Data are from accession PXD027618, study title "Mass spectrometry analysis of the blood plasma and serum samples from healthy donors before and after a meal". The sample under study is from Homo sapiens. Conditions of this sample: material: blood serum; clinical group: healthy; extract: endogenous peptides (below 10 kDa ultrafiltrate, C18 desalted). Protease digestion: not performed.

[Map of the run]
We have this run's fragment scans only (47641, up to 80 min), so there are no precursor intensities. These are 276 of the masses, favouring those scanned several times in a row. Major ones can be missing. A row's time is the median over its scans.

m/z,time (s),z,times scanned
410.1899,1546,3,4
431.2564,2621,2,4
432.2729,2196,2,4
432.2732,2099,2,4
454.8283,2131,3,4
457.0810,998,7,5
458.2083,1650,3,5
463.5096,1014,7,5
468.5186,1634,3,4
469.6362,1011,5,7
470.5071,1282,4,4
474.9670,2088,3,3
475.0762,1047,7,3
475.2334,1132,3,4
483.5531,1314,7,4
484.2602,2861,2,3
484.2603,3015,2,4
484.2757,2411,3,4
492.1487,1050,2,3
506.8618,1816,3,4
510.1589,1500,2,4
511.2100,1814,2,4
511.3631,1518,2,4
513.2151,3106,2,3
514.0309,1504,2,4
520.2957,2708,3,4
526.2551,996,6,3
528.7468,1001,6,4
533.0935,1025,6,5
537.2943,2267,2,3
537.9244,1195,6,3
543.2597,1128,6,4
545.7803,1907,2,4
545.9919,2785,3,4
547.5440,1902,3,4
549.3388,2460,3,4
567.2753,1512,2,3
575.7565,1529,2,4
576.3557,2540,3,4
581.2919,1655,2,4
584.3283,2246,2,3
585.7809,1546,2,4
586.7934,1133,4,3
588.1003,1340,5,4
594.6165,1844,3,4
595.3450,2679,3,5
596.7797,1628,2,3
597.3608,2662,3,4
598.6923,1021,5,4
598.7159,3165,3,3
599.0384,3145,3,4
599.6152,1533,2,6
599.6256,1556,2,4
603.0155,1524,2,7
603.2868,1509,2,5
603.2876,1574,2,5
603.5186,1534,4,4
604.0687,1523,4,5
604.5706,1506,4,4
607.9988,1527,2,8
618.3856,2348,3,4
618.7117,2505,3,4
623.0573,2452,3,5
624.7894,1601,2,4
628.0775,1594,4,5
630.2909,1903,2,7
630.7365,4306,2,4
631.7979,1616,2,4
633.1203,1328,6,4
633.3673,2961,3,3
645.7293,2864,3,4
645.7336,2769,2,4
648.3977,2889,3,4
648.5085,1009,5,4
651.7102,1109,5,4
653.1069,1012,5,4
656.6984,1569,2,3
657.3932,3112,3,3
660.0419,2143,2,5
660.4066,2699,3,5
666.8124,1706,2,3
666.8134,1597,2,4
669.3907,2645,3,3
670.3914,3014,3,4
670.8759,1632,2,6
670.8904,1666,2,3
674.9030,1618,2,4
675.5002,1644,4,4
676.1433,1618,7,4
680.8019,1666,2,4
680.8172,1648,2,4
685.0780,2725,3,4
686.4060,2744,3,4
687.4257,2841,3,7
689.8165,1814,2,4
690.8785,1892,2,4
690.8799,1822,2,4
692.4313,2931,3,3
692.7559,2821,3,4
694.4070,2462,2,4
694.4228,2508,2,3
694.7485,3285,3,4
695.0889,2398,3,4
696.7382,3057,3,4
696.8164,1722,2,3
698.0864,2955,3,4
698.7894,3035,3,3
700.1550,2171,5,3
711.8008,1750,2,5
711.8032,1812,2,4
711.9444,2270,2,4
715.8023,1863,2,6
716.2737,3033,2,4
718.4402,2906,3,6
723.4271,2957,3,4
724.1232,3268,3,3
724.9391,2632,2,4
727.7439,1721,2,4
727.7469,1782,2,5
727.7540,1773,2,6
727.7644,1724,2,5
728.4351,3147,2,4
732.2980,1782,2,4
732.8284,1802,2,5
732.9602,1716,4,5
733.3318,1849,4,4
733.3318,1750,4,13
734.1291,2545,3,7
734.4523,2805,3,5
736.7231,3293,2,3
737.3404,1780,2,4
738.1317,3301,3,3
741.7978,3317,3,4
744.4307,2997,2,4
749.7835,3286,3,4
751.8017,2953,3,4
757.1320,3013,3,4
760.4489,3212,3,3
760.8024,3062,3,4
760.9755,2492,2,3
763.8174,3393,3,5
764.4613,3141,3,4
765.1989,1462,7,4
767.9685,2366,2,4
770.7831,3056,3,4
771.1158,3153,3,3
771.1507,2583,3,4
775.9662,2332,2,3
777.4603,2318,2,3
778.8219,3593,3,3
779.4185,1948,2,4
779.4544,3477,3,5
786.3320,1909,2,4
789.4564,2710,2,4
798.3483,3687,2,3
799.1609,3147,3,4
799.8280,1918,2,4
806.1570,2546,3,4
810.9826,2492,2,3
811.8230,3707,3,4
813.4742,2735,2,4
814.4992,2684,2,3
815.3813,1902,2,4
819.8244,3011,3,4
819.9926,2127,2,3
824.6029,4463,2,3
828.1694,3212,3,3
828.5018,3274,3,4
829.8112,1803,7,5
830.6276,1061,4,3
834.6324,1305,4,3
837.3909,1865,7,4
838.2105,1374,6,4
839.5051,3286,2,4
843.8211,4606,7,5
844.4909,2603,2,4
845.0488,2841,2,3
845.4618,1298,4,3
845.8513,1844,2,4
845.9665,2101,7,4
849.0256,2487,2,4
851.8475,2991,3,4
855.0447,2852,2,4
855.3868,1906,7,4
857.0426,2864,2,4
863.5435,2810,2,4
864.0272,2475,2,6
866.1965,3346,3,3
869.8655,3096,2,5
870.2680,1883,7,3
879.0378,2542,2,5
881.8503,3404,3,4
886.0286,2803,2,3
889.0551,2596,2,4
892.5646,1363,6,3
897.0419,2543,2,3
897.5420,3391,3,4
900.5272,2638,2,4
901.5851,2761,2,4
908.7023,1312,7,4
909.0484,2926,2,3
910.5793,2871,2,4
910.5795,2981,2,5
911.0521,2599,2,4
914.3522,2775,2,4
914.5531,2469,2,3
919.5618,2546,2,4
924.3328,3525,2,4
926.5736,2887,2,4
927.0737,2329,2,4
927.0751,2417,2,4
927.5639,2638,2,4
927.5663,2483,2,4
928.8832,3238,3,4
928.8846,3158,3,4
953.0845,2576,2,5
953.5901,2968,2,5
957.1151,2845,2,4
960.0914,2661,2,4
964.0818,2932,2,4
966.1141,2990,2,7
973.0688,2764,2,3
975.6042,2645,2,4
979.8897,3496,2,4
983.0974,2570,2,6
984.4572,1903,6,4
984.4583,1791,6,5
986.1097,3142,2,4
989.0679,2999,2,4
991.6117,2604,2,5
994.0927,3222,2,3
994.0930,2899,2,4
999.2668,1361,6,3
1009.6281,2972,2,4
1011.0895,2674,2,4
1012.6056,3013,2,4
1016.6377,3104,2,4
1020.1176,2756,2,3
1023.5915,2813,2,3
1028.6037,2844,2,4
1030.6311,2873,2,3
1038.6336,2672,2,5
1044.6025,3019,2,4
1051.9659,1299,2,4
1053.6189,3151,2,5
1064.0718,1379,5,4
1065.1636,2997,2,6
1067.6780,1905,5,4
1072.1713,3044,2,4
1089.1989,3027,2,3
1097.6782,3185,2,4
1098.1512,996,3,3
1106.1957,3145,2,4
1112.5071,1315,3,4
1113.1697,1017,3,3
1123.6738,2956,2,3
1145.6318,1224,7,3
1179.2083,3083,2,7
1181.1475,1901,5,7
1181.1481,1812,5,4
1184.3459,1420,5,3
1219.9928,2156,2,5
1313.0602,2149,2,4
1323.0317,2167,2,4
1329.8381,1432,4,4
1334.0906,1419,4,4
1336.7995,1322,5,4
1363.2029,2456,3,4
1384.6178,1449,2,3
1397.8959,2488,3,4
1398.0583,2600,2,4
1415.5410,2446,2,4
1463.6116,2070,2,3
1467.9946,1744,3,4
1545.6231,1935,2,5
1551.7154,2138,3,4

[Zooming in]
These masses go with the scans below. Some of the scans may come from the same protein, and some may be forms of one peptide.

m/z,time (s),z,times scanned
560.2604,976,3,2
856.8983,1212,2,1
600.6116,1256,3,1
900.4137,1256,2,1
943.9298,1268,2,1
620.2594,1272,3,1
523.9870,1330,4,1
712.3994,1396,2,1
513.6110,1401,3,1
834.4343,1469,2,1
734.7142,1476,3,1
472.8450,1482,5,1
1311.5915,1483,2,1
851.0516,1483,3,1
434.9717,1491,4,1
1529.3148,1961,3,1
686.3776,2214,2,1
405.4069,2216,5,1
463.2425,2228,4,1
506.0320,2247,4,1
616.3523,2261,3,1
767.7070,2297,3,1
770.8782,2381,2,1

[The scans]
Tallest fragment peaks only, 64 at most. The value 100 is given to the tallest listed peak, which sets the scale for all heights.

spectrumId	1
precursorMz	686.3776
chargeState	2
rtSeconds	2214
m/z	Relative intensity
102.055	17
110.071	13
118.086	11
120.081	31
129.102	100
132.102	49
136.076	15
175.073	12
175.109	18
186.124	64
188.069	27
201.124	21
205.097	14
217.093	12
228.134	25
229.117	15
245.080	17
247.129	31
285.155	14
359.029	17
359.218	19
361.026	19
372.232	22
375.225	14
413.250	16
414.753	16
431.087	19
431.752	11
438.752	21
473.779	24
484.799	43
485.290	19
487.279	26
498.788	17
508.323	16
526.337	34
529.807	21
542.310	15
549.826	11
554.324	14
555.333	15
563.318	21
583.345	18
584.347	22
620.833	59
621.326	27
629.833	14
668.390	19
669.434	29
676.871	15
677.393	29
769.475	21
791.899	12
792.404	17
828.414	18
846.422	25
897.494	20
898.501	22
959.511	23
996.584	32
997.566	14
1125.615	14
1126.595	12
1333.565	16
Peak labels: imm E 102.06, y1 132.10, b3 228.13, y2-H2O 229.12, y2 247.13, b4 285.16, b5 413.25, b11^2 498.79, b6-H2O 508.32, b6 526.34, b12^2 563.32, b13^2 620.83, y8-H2O 828.41, y8 846.42, y9 959.51, b11 996.58, b12 1125.62, y11-H2O 1126.60
Candidate: GGLGKLGKDAVEDL
Confidence: almost certain, 99%

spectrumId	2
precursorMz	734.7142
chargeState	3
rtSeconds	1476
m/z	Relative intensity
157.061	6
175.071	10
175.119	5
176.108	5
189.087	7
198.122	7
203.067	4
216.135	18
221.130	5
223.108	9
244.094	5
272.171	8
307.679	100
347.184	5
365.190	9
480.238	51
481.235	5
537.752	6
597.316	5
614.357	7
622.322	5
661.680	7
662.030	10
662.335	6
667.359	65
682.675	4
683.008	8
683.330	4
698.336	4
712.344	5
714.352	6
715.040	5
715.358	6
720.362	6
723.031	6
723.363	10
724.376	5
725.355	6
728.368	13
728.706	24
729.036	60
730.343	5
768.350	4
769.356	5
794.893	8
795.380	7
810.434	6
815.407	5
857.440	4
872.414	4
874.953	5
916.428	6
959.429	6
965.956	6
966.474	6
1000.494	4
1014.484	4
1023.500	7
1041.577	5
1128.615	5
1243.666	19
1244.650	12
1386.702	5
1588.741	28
Peak labels: a2 175.07, y1 175.12, int SK-H2O 198.12, b2 203.07, int SK 216.14, y2 272.17, y4^2 307.68, y5^2 365.19, y7^2 480.24, y8^2 537.75, y4 614.36, y16^3 667.36, y11^2 715.36, b13-H2O^2 728.37, precursor-H2O^3 728.71, precursor-NH3^3 729.04, b14^2 794.89, b11 1243.67
Candidate: SDASKKRLIEDTEDWRPR
Confidence: almost certain, 99%

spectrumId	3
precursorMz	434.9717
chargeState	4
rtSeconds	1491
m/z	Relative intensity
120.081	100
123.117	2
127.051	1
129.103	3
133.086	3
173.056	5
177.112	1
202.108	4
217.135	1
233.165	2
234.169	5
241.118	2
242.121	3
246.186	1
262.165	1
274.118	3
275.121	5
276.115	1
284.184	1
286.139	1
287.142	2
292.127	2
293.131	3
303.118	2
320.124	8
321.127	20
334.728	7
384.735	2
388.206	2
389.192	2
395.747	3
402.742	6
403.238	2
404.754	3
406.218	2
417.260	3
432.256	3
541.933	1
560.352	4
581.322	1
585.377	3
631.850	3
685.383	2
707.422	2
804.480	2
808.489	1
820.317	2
Peak labels: imm F 120.08, y7^2 402.74, y4 432.26, y14^3 541.93, y5 560.35, y10^2 581.32, y11^2 631.85, y6 707.42, y7 804.48
Candidate: LDDMTKNDPFKARVS
Confidence: almost certain, 99%

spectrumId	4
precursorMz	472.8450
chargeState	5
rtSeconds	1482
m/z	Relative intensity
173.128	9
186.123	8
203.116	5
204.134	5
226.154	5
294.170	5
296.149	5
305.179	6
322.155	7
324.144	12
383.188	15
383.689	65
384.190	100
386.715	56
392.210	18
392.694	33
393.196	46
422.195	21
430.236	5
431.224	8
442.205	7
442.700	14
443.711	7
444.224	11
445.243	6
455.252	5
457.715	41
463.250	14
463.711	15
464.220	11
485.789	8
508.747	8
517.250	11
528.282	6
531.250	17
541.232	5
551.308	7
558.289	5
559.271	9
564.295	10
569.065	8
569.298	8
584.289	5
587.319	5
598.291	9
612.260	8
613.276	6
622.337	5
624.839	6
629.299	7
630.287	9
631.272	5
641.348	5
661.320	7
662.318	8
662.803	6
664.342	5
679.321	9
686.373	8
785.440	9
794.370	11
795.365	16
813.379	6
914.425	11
Relative to scan 2, the neutral mass is about 158.07 Da heavier. Shifted by that mass, divided by the ion's charge: that scan's y2 to 430.24 (y4 here), y4^2 to 386.72 (y6^2 here), y5^2 to 444.22 (y7^2 here), y7^2 to 559.27 (y9^2 here).
Peak labels: y6^2 386.72, y4 430.24, y7^2 444.22, y8^2 508.75, y9^2 559.27, b11^2 622.34, b12-NH3^2 664.34
Candidate: SDASKKRLIEDTEDWRPRTG
Confidence: highly likely, 90%

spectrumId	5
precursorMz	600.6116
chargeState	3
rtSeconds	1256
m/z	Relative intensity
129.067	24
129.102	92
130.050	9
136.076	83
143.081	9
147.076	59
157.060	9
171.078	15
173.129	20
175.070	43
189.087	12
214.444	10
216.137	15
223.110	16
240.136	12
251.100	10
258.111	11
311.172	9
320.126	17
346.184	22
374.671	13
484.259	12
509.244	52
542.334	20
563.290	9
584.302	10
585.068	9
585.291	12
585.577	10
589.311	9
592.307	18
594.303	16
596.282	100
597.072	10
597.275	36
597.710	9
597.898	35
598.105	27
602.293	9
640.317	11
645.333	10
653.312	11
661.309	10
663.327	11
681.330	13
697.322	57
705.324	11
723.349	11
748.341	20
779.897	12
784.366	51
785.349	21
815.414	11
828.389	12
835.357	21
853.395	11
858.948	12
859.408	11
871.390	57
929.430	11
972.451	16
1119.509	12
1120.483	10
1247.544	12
Peak labels: imm Y 136.08, a2 147.08, b2-H2O 157.06, int TS-H2O 171.08, b2 175.07, int TS 189.09, int SK 216.14, b3-H2O 320.13, y3 346.18, y4 509.24, y5 596.28, b6 681.33, y6 697.32, y13-NH3^2 723.35, y7 784.37, b7 828.39, y8-H2O 853.40, y8 871.39, b8 929.43, y9 972.45, y10 1119.51, y11 1247.54
Candidate: SSYSKQFTSSTSYNRG
Confidence: almost certain, 99%

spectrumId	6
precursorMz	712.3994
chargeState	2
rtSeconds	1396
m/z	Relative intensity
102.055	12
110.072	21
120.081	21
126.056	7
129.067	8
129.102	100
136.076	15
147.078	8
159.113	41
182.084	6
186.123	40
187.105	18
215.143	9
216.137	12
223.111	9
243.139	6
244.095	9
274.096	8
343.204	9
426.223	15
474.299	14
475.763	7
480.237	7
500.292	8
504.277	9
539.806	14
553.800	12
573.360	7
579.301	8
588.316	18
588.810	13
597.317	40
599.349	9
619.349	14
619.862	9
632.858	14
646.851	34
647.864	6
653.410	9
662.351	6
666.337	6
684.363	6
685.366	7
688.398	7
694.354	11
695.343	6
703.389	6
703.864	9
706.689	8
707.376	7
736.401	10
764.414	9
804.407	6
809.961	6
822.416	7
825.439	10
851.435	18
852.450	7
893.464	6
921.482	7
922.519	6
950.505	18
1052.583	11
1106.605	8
Peak labels: imm H 110.07, int GA 129.07, a2 159.11, int GK 186.12, b2 187.11, a3 216.14, b9^2 426.22, y4 474.30, b10^2 475.76, b6 500.29, b11^2 539.81, y5 573.36, b12-H2O^2 588.32, b12-NH3^2 588.81, b12^2 597.32, b7 599.35, y12^2 619.35, b13^2 646.85, y6 688.40, precursor-H2O^2 703.39, b8 736.40, y7 825.44, b9 851.44, b10 950.51, y10 1052.58
Candidate: SVGKGAVHDVKDVL
Confidence: almost certain, 99%

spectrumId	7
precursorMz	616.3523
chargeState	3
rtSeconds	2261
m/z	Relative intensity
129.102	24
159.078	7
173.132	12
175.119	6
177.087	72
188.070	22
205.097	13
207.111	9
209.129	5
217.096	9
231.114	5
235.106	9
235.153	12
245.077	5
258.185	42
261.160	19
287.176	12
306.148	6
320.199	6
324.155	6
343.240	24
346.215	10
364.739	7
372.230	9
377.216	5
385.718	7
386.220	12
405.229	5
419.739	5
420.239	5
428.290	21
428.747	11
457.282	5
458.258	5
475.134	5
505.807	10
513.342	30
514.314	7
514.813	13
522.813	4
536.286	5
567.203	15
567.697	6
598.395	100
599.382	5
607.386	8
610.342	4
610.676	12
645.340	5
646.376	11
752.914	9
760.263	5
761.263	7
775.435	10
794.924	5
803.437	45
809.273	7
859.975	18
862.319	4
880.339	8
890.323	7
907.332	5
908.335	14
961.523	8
Peak labels: y1 175.12, b3 343.24, precursor-H2O^3 610.34, precursor-NH3^3 610.68, y12^2 752.91, y7 775.44, y13-NH3^2 794.92, y13^2 803.44, y14^2 859.98, y8 961.52
Candidate: KITHRIHWESASLLR
Confidence: almost certain, 99%

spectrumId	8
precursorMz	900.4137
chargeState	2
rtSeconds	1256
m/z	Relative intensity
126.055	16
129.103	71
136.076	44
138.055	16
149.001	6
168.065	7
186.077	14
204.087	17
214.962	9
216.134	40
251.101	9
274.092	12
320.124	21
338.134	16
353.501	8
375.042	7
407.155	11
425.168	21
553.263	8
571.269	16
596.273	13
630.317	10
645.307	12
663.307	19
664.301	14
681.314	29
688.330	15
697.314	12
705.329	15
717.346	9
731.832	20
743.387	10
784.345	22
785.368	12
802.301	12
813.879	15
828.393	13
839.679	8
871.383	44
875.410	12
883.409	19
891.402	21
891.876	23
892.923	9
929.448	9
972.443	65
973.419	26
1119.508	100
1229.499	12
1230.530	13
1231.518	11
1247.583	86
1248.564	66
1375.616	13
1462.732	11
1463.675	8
The same neutral mass as scan 5, at another charge and at about the same time. Shared peaks include scan 5's b6, b7, b8, y5, y6, y8, y9 and y10.
Peak labels: imm Y 136.08, int SK 216.13, int SY 251.10, b3-H2O 320.12, b3 338.13, b4-H2O 407.16, b4 425.17, b5 553.26, y5 596.27, b6-H2O 663.31, b6-NH3 664.30, b6 681.31, y12^2 688.33, y6 697.31, y7 784.35, b7 828.39, y8 871.38, precursor-H2O^2 891.40, b8 929.45, y9 972.44, y10 1119.51, y11-NH3 1230.53, y11 1247.58
Candidate: SSYSKQFTSSTSYNRG
Confidence: almost certain, 99%

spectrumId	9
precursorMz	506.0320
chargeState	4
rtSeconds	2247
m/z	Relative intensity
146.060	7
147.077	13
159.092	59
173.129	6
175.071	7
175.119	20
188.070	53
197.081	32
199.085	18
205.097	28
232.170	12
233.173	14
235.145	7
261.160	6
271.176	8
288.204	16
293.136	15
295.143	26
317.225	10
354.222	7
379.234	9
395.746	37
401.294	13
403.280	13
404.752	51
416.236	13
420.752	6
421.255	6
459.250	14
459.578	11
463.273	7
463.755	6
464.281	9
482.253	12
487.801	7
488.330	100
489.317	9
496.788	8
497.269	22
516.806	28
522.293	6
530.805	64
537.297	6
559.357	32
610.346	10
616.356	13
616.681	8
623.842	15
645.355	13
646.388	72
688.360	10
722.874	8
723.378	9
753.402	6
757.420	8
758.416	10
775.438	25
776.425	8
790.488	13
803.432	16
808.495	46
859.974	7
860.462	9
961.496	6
Against scan 7, this peptide measures about 174.06 Da heavier. Recurring here: that scan's y1, y7, y13^2 and y14^2.
Peak labels: a2 147.08, imm W 159.09, b2 175.07, y1 175.12, y2-NH3 271.18, y2 288.20, y3 401.29, b10^3 416.24, b11^3 459.25, b9-NH3^2 522.29, b9^2 530.81, y5 559.36, y15^3 616.36, b10^2 623.84, y16^3 645.36, y6 646.39, b11^2 688.36, b12-H2O^2 722.87, b12-NH3^2 723.38, y7-H2O 757.42, y7-NH3 758.42, y7 775.44, y13^2 803.43, y14^2 859.97, y8 961.50
Candidate: SSKITHRIHWESASLLR
Confidence: almost certain, 99%

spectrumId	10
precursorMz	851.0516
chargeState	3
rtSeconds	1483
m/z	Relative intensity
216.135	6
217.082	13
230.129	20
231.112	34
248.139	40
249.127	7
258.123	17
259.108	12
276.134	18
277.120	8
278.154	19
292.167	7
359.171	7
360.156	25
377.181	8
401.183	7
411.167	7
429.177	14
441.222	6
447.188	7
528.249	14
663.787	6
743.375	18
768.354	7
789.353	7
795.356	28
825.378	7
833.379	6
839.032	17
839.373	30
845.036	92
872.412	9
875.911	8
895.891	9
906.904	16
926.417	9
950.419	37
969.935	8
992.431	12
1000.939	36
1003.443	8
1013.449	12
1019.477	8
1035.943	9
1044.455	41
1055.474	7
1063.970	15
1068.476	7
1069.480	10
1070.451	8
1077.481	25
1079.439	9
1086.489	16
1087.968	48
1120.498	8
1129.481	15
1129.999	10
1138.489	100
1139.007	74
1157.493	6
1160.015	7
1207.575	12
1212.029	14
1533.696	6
Peak labels: int ES 217.08, a2 248.14, b2-H2O 258.12, b2-NH3 259.11, b2 276.13, y2 278.15, b3-H2O 359.17, b3-NH3 360.16, b3 377.18, y3 441.22, b4-NH3 447.19, y4 528.25, b12-H2O^2 663.79, y6 743.38, y13^2 768.35, y14^2 825.38, precursor-H2O^3 845.04, y7 872.41, b16-H2O^2 895.89, y15^2 906.90, y16^2 950.42, y17-NH3^2 992.43, y17^2 1000.94, b18-H2O^2 1003.44, y8 1019.48, y18-NH3^2 1035.94, y18^2 1044.46, y19^2 1087.97, y20-H2O^2 1129.48, y20-NH3^2 1130.00, y20^2 1138.49, y10 1207.58, y21^2 1212.03
Candidate: QFTSSTSYNRGDSTFESKSYKM
Confidence: almost certain, 99%

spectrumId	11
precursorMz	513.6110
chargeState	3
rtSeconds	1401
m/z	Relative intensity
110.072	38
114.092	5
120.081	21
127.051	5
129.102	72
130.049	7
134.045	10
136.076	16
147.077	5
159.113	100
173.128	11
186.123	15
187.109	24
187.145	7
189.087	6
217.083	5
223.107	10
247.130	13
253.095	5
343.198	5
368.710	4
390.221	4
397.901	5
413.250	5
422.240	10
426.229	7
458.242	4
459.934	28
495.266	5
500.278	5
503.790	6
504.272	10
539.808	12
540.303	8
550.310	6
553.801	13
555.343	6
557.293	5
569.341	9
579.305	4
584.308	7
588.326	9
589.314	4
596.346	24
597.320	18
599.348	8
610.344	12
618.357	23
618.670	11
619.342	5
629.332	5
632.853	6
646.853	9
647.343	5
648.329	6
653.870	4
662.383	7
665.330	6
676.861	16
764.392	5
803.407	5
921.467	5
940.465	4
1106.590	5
Compared with scan 6, the neutral mass is about 115.03 Da heavier. Recurring here: scan 6's b2, b7, b9^2, b11^2, b12^2 and b13^2. Shifted by that mass, divided by the ion's charge: that scan's y4 to 589.31 (y5 here), y6 to 803.41 (y7 here), y7 to 940.47 (y8 here), y12^2 to 676.86 (y13^2 here).
Peak labels: imm H 110.07, y1 134.05, a2 159.11, b2 187.11, y2 247.13, int DVK 343.20, b8^2 368.71, b9^2 426.23, b6 500.28, b11^2 539.81, y11^2 584.31, y5 589.31, b12^2 597.32, b7 599.35, b13^2 646.85, y13^2 676.86, y7 803.41, y8 940.47
Candidate: SVGKGAVHDVKDVLD
Confidence: almost certain, 99%

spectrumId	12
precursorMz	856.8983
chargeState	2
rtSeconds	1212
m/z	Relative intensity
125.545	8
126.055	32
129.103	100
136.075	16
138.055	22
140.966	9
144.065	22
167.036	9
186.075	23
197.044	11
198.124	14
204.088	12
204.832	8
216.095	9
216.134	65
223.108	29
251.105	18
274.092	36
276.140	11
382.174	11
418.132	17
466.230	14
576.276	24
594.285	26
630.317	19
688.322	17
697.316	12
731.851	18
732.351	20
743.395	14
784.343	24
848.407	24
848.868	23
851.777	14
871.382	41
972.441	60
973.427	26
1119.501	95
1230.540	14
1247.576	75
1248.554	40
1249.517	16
Compared with scan 8, this peptide measures about 87.03 Da lighter. Shared peaks include scan 8's y6, y7, y8, y9, y10, y11 and y12^2. Shifted by that mass: that scan's b3 to 251.11 (b2 here), b5 to 466.23 (b4 here), b6 to 594.29 (b5 here).
Peak labels: imm Y 136.08, int SK-H2O 198.12, int SK 216.13, a2 223.11, b2 251.11, b4 466.23, b5-H2O 576.28, b5 594.29, y12^2 688.32, y6 697.32, y13^2 731.85, y13^2+i 732.35, y7 784.34, y8 871.38, y9 972.44, y10 1119.50, y11-NH3 1230.54, y11 1247.58
Candidate: SYSKQFTSSTSYNRG
Confidence: almost certain, 99%

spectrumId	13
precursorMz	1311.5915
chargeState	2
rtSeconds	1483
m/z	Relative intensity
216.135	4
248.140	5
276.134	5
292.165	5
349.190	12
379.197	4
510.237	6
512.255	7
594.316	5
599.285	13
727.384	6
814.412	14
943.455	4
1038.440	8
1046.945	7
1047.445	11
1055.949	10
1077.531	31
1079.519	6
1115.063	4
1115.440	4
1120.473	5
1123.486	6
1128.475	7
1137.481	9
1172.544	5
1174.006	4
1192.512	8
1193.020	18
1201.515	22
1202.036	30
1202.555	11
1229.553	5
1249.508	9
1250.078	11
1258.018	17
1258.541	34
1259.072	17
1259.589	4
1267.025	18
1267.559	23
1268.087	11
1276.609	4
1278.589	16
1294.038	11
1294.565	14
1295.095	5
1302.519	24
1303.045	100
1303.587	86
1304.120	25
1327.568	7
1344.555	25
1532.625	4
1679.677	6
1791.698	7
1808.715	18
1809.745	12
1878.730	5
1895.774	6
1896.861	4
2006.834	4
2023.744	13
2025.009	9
Against scan 10, this peptide measures about 71.04 Da heavier. Recurring here: scan 10's b2. Shifted by that mass: scan 10's y2 to 349.19 (y3 here), y3 to 512.26 (y4 here), y4 to 599.29 (y5 here), y6 to 814.41 (y7 here), y7 to 943.46 (y8 here).
Peak labels: a2 248.14, b2 276.13, y3 349.19, int KSY 379.20, int SYKM 510.24, y4 512.26, y5 599.29, y6 727.38, y7 814.41, y8 943.46, b19-H2O^2 1046.95, b19-NH3^2 1047.45, b19^2 1055.95, y20^2 1123.49, b20-H2O^2 1128.48, b20^2 1137.48, b10 1172.54, y21^2 1174.01, b21-NH3^2 1193.02, b11 1229.55, b22-NH3^2 1258.54, y11 1278.59, b12-NH3 1327.57, b12 1344.56, b17 1895.77, b18-NH3 2006.83
Candidate: QFTSSTSYNRGDSTFESKSYKMA
Confidence: almost certain, 99%

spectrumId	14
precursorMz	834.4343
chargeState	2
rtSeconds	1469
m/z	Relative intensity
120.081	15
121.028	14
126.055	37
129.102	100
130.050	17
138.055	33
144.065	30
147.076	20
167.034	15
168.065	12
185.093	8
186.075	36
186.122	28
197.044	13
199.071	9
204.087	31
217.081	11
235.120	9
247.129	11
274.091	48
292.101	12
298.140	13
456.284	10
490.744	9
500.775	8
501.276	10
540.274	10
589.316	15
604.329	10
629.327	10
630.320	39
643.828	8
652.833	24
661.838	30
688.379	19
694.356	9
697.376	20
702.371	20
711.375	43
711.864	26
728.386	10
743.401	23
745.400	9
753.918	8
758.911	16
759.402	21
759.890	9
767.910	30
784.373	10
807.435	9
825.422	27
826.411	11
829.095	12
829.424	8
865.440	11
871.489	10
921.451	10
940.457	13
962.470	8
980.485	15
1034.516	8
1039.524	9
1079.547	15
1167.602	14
Against scan 11, the neutral mass is about 129.04 Da heavier. Recurring here: scan 11's y2, y5 and y8. Shifted by that mass, divided by the ion's charge: that scan's b6 to 629.33 (b7 here), b7 to 728.39 (b8 here), b9^2 to 490.74 (b10^2 here), b11^2 to 604.33 (b12^2 here), b12^2 to 661.84 (b13^2 here).
Peak labels: b2-H2O 199.07, b2 217.08, y2 247.13, b3-H2O 298.14, int KDVL 456.28, b10^2 490.74, b5 501.28, b11^2 540.27, y5 589.32, b12^2 604.33, b7 629.33, b13-H2O^2 652.83, b13^2 661.84, y6 688.38, b14-H2O^2 702.37, b14^2 711.38, b8 728.39, b15-H2O^2 758.91, b15-NH3^2 759.40, b15^2 767.91, precursor-H2O^2 825.42, b9 865.44, y8 940.46, b10-H2O 962.47, b10 980.49, y9 1039.52, b11 1079.55, y11 1167.60
Candidate: ESVGKGAVHDVKDVLD
Confidence: almost certain, 99%

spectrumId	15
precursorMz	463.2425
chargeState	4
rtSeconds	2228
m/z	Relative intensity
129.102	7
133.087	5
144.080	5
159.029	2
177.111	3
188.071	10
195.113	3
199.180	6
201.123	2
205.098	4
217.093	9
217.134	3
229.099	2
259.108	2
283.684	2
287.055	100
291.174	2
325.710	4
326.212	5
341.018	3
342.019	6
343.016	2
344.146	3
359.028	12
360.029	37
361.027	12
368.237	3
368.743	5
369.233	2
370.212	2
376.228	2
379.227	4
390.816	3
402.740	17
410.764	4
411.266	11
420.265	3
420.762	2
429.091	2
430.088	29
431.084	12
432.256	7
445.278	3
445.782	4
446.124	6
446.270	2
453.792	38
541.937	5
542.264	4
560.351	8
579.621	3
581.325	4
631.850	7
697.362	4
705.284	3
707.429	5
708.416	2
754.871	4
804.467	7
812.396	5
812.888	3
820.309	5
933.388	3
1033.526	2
Compared with scan 3, this peptide measures about 113.08 Da heavier. Shared peaks include scan 3's y4, y5, y6, y7, y7^2, y10^2, y11^2 and y14^3.
Peak labels: a2 199.18, y7^2 402.74, y4 432.26, y14^3 541.94, y5 560.35, y15^3 579.62, y10^2 581.33, y11^2 631.85, y12^2 697.36, y6 707.43, y13^2 754.87, y7 804.47, y14^2 812.40, y9 1033.53
Candidate: LLDDMTKNDPFKARVS
Confidence: almost certain, 99%

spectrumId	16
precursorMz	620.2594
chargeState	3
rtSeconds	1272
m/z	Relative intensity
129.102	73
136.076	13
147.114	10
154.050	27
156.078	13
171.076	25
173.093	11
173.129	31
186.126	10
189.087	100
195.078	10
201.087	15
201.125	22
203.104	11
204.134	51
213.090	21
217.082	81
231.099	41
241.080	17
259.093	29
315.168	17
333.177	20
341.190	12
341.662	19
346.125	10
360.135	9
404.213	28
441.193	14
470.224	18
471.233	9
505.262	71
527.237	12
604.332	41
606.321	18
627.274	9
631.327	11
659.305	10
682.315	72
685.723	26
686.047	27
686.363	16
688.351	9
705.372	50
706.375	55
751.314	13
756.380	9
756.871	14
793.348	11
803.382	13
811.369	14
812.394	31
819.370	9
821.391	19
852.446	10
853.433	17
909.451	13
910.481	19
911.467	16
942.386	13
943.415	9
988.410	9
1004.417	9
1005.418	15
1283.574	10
Peak labels: y1 156.08, a2 231.10, b2-H2O 241.08, b2 259.09, y3 341.19, y6^2 341.66, b4-H2O 441.19, y6 682.32, y13^2 751.31, y7-H2O 793.35, y7 811.37, y8 942.39
Candidate: EEVTEEAEMEPEDKGH
Confidence: highly likely, 90%

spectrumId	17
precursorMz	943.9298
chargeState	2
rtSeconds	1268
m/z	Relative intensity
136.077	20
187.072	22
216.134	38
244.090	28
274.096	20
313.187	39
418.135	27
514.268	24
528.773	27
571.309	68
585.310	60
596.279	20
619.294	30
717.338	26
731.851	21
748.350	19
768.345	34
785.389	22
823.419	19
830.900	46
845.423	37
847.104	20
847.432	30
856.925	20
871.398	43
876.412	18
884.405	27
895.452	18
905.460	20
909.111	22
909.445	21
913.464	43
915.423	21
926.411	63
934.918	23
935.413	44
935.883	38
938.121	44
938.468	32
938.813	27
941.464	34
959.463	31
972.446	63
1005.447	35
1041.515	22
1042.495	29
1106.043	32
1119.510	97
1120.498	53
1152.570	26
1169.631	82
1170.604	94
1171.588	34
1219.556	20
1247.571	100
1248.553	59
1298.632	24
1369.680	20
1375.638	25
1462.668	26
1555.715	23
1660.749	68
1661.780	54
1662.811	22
Compared with scan 5, this peptide measures about 87.03 Da heavier. The peaks in common include scan 5's y5, y8, y9, y10 and y11. Shifted by that mass: that scan's b6 to 768.35 (b7 here), b7 to 915.42 (b8 here).
Peak labels: imm Y 136.08, b3-H2O 244.09, y5 596.28, y13^2 731.85, b7 768.35, y8 871.40, b8 915.42, precursor-H2O^2 934.92, precursor-NH3^2 935.41, y9 972.45, y10 1119.51, y11 1247.57, y12 1375.64, y13 1462.67
Candidate: SSSYSKQFTSSTSYNRG
Confidence: highly likely, 90%

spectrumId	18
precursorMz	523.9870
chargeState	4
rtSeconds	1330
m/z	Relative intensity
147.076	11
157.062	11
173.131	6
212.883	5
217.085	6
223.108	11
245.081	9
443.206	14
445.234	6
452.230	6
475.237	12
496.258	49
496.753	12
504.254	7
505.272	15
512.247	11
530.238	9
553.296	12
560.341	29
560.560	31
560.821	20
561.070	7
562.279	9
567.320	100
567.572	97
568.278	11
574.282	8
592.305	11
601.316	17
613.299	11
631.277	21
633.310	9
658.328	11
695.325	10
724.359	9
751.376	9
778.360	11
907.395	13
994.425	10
Peak labels: y2 147.08, b4 443.21, b5 530.24, b6 631.28, b7 778.36, b8 907.40, b9 994.43
Candidate: NRGDSTFESKSYKMADEAG
Confidence: highly likely, 90%

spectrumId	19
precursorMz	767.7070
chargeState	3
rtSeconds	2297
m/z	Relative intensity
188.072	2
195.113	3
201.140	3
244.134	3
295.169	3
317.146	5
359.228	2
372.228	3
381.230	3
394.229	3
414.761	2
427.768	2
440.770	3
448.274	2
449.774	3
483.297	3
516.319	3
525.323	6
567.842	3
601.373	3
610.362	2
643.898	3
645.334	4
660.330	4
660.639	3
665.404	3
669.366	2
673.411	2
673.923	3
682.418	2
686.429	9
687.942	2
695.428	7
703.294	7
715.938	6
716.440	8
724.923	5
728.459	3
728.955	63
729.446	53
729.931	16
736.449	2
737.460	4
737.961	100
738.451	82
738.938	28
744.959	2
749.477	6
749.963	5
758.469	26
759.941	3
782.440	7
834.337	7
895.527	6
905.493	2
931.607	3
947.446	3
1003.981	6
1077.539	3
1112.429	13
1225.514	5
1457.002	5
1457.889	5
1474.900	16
Peak labels: y2 295.17, b7 703.29, b8 834.34, b17^2 947.45, b18^2 1003.98, b10 1112.43, b11 1225.51
Candidate: STRGDADMYDLPKKEDALLY
Confidence: highly likely, 90%

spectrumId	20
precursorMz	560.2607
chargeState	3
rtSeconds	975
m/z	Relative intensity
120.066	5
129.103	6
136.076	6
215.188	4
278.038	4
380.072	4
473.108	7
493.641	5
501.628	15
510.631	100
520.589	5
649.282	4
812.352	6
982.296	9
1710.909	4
Peak labels: y1 120.07, imm Y 136.08, y6 649.28, y7 812.35
Candidate: KQFTSSTSYNRGDST
Confidence: about even, 60%

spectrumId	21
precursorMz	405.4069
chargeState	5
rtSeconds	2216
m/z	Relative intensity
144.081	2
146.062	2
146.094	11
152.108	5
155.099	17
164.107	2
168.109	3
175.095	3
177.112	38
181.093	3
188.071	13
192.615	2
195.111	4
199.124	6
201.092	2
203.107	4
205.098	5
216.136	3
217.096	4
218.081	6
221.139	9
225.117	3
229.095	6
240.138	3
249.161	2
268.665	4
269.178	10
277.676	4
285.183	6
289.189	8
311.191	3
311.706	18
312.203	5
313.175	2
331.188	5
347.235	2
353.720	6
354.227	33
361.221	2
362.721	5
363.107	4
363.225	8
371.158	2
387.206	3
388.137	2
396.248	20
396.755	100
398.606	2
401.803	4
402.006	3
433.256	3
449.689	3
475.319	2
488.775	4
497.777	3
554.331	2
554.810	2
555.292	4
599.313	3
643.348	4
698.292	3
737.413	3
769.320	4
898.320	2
Peak labels: precursor-H2O^5 401.80, precursor-H2O^5+i 402.01, y7^2 433.26, y4 475.32, y8-H2O^2 488.78, y8^2 497.78, y6 737.41, b7-H2O 769.32
Candidate: [Acetyl]-SDKPDMAEIEKFDKSKL
Confidence: highly likely, 90%

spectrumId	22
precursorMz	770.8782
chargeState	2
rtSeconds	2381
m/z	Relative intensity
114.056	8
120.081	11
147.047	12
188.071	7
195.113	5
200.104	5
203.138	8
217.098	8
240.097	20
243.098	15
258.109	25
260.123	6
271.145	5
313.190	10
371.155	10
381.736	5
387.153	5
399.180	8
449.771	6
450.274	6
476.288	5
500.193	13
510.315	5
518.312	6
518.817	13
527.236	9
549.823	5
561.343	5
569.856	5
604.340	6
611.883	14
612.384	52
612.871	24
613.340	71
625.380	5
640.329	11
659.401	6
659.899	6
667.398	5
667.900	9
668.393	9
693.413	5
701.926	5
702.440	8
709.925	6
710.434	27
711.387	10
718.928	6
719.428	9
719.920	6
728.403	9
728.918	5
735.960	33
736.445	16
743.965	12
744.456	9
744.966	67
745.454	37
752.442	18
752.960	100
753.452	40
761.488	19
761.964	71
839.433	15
Peak labels: b1 114.06, y2 203.14, b2 243.10, b3 371.16, b4 500.19
Candidate: [Acetyl]-AEQEPTAEQLAQIA
Confidence: highly likely, 90%

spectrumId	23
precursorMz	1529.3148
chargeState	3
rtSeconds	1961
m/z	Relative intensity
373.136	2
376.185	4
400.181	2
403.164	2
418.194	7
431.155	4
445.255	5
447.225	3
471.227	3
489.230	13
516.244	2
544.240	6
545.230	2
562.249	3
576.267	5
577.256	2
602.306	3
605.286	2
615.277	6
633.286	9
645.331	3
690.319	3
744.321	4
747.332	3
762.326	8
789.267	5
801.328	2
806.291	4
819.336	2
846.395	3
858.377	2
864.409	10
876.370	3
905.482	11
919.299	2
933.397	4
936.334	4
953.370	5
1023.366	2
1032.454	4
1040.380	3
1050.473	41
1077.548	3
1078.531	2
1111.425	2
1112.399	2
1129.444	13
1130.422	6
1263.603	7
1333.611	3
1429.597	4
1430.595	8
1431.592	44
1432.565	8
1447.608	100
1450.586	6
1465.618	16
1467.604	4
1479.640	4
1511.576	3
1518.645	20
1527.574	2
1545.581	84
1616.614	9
Peak labels: nothing assigned
Candidate: not identified

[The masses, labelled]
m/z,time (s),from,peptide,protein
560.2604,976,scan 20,KQFTSSTSYNRGDST (uncertain),"FGA, if the peptide is right"
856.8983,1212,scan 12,SYSKQFTSSTSYNRG,FGA
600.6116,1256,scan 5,SSYSKQFTSSTSYNRG,FGA
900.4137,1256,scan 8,SSYSKQFTSSTSYNRG,FGA
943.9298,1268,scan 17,SSSYSKQFTSSTSYNRG,FGA
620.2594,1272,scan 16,EEVTEEAEMEPEDKGH,TUBB1
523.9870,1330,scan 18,NRGDSTFESKSYKMADEAG,FGA
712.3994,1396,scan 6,SVGKGAVHDVKDVL,"DCD, a contaminant"
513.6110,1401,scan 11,SVGKGAVHDVKDVLD,"DCD, a contaminant"
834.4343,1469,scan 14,ESVGKGAVHDVKDVLD,"DCD, a contaminant"
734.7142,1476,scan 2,SDASKKRLIEDTEDWRPR,PDLIM5
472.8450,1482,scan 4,SDASKKRLIEDTEDWRPRTG,PDLIM5
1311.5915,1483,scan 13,QFTSSTSYNRGDSTFESKSYKMA,FGA
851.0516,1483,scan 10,QFTSSTSYNRGDSTFESKSYKM,FGA
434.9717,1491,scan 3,LDDMTKNDPFKARVS,ZYX
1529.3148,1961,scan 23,not assigned,-
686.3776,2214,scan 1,GGLGKLGKDAVEDL,"DCD, a contaminant"
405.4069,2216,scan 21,[Acetyl]-SDKPDMAEIEKFDKSKL,TMSB4X
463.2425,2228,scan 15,LLDDMTKNDPFKARVS,ZYX
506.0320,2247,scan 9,SSKITHRIHWESASLLR,C3
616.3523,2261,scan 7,KITHRIHWESASLLR,C3
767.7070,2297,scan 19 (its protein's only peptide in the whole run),STRGDADMYDLPKKEDALLY,EMD (rests on one peptide)
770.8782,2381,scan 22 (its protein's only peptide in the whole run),[Acetyl]-AEQEPTAEQLAQIA,ARHGDIA (rests on one peptide)

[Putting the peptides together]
- Scans 1, 6, 11 and 14: 4 peptides of Dermcidin (DCD, P81605), a common contaminant. These scans cover residues 78-107 of its 110 residues.
- Scans 2 and 4: 2 peptides of PDZ and LIM domain protein 5 (PDLIM5, Q96HC4). These scans cover residues 257-276 of its 596 residues.
- Scans 3 and 15: 2 peptides of Zyxin (ZYX, Q15942). These scans cover residues 154-169 of its 572 residues.
- Scans 5, 8, 10, 12, 13, 17 and 18: 6 peptides of Fibrinogen alpha chain (FGA, P02671). These scans cover residues 576-608 of its 866 residues. Scan 20 may belong here too.
- Scans 7 and 9: 2 peptides of Complement C3 (C3, P01024). These scans cover residues 1304-1320 of its 1663 residues.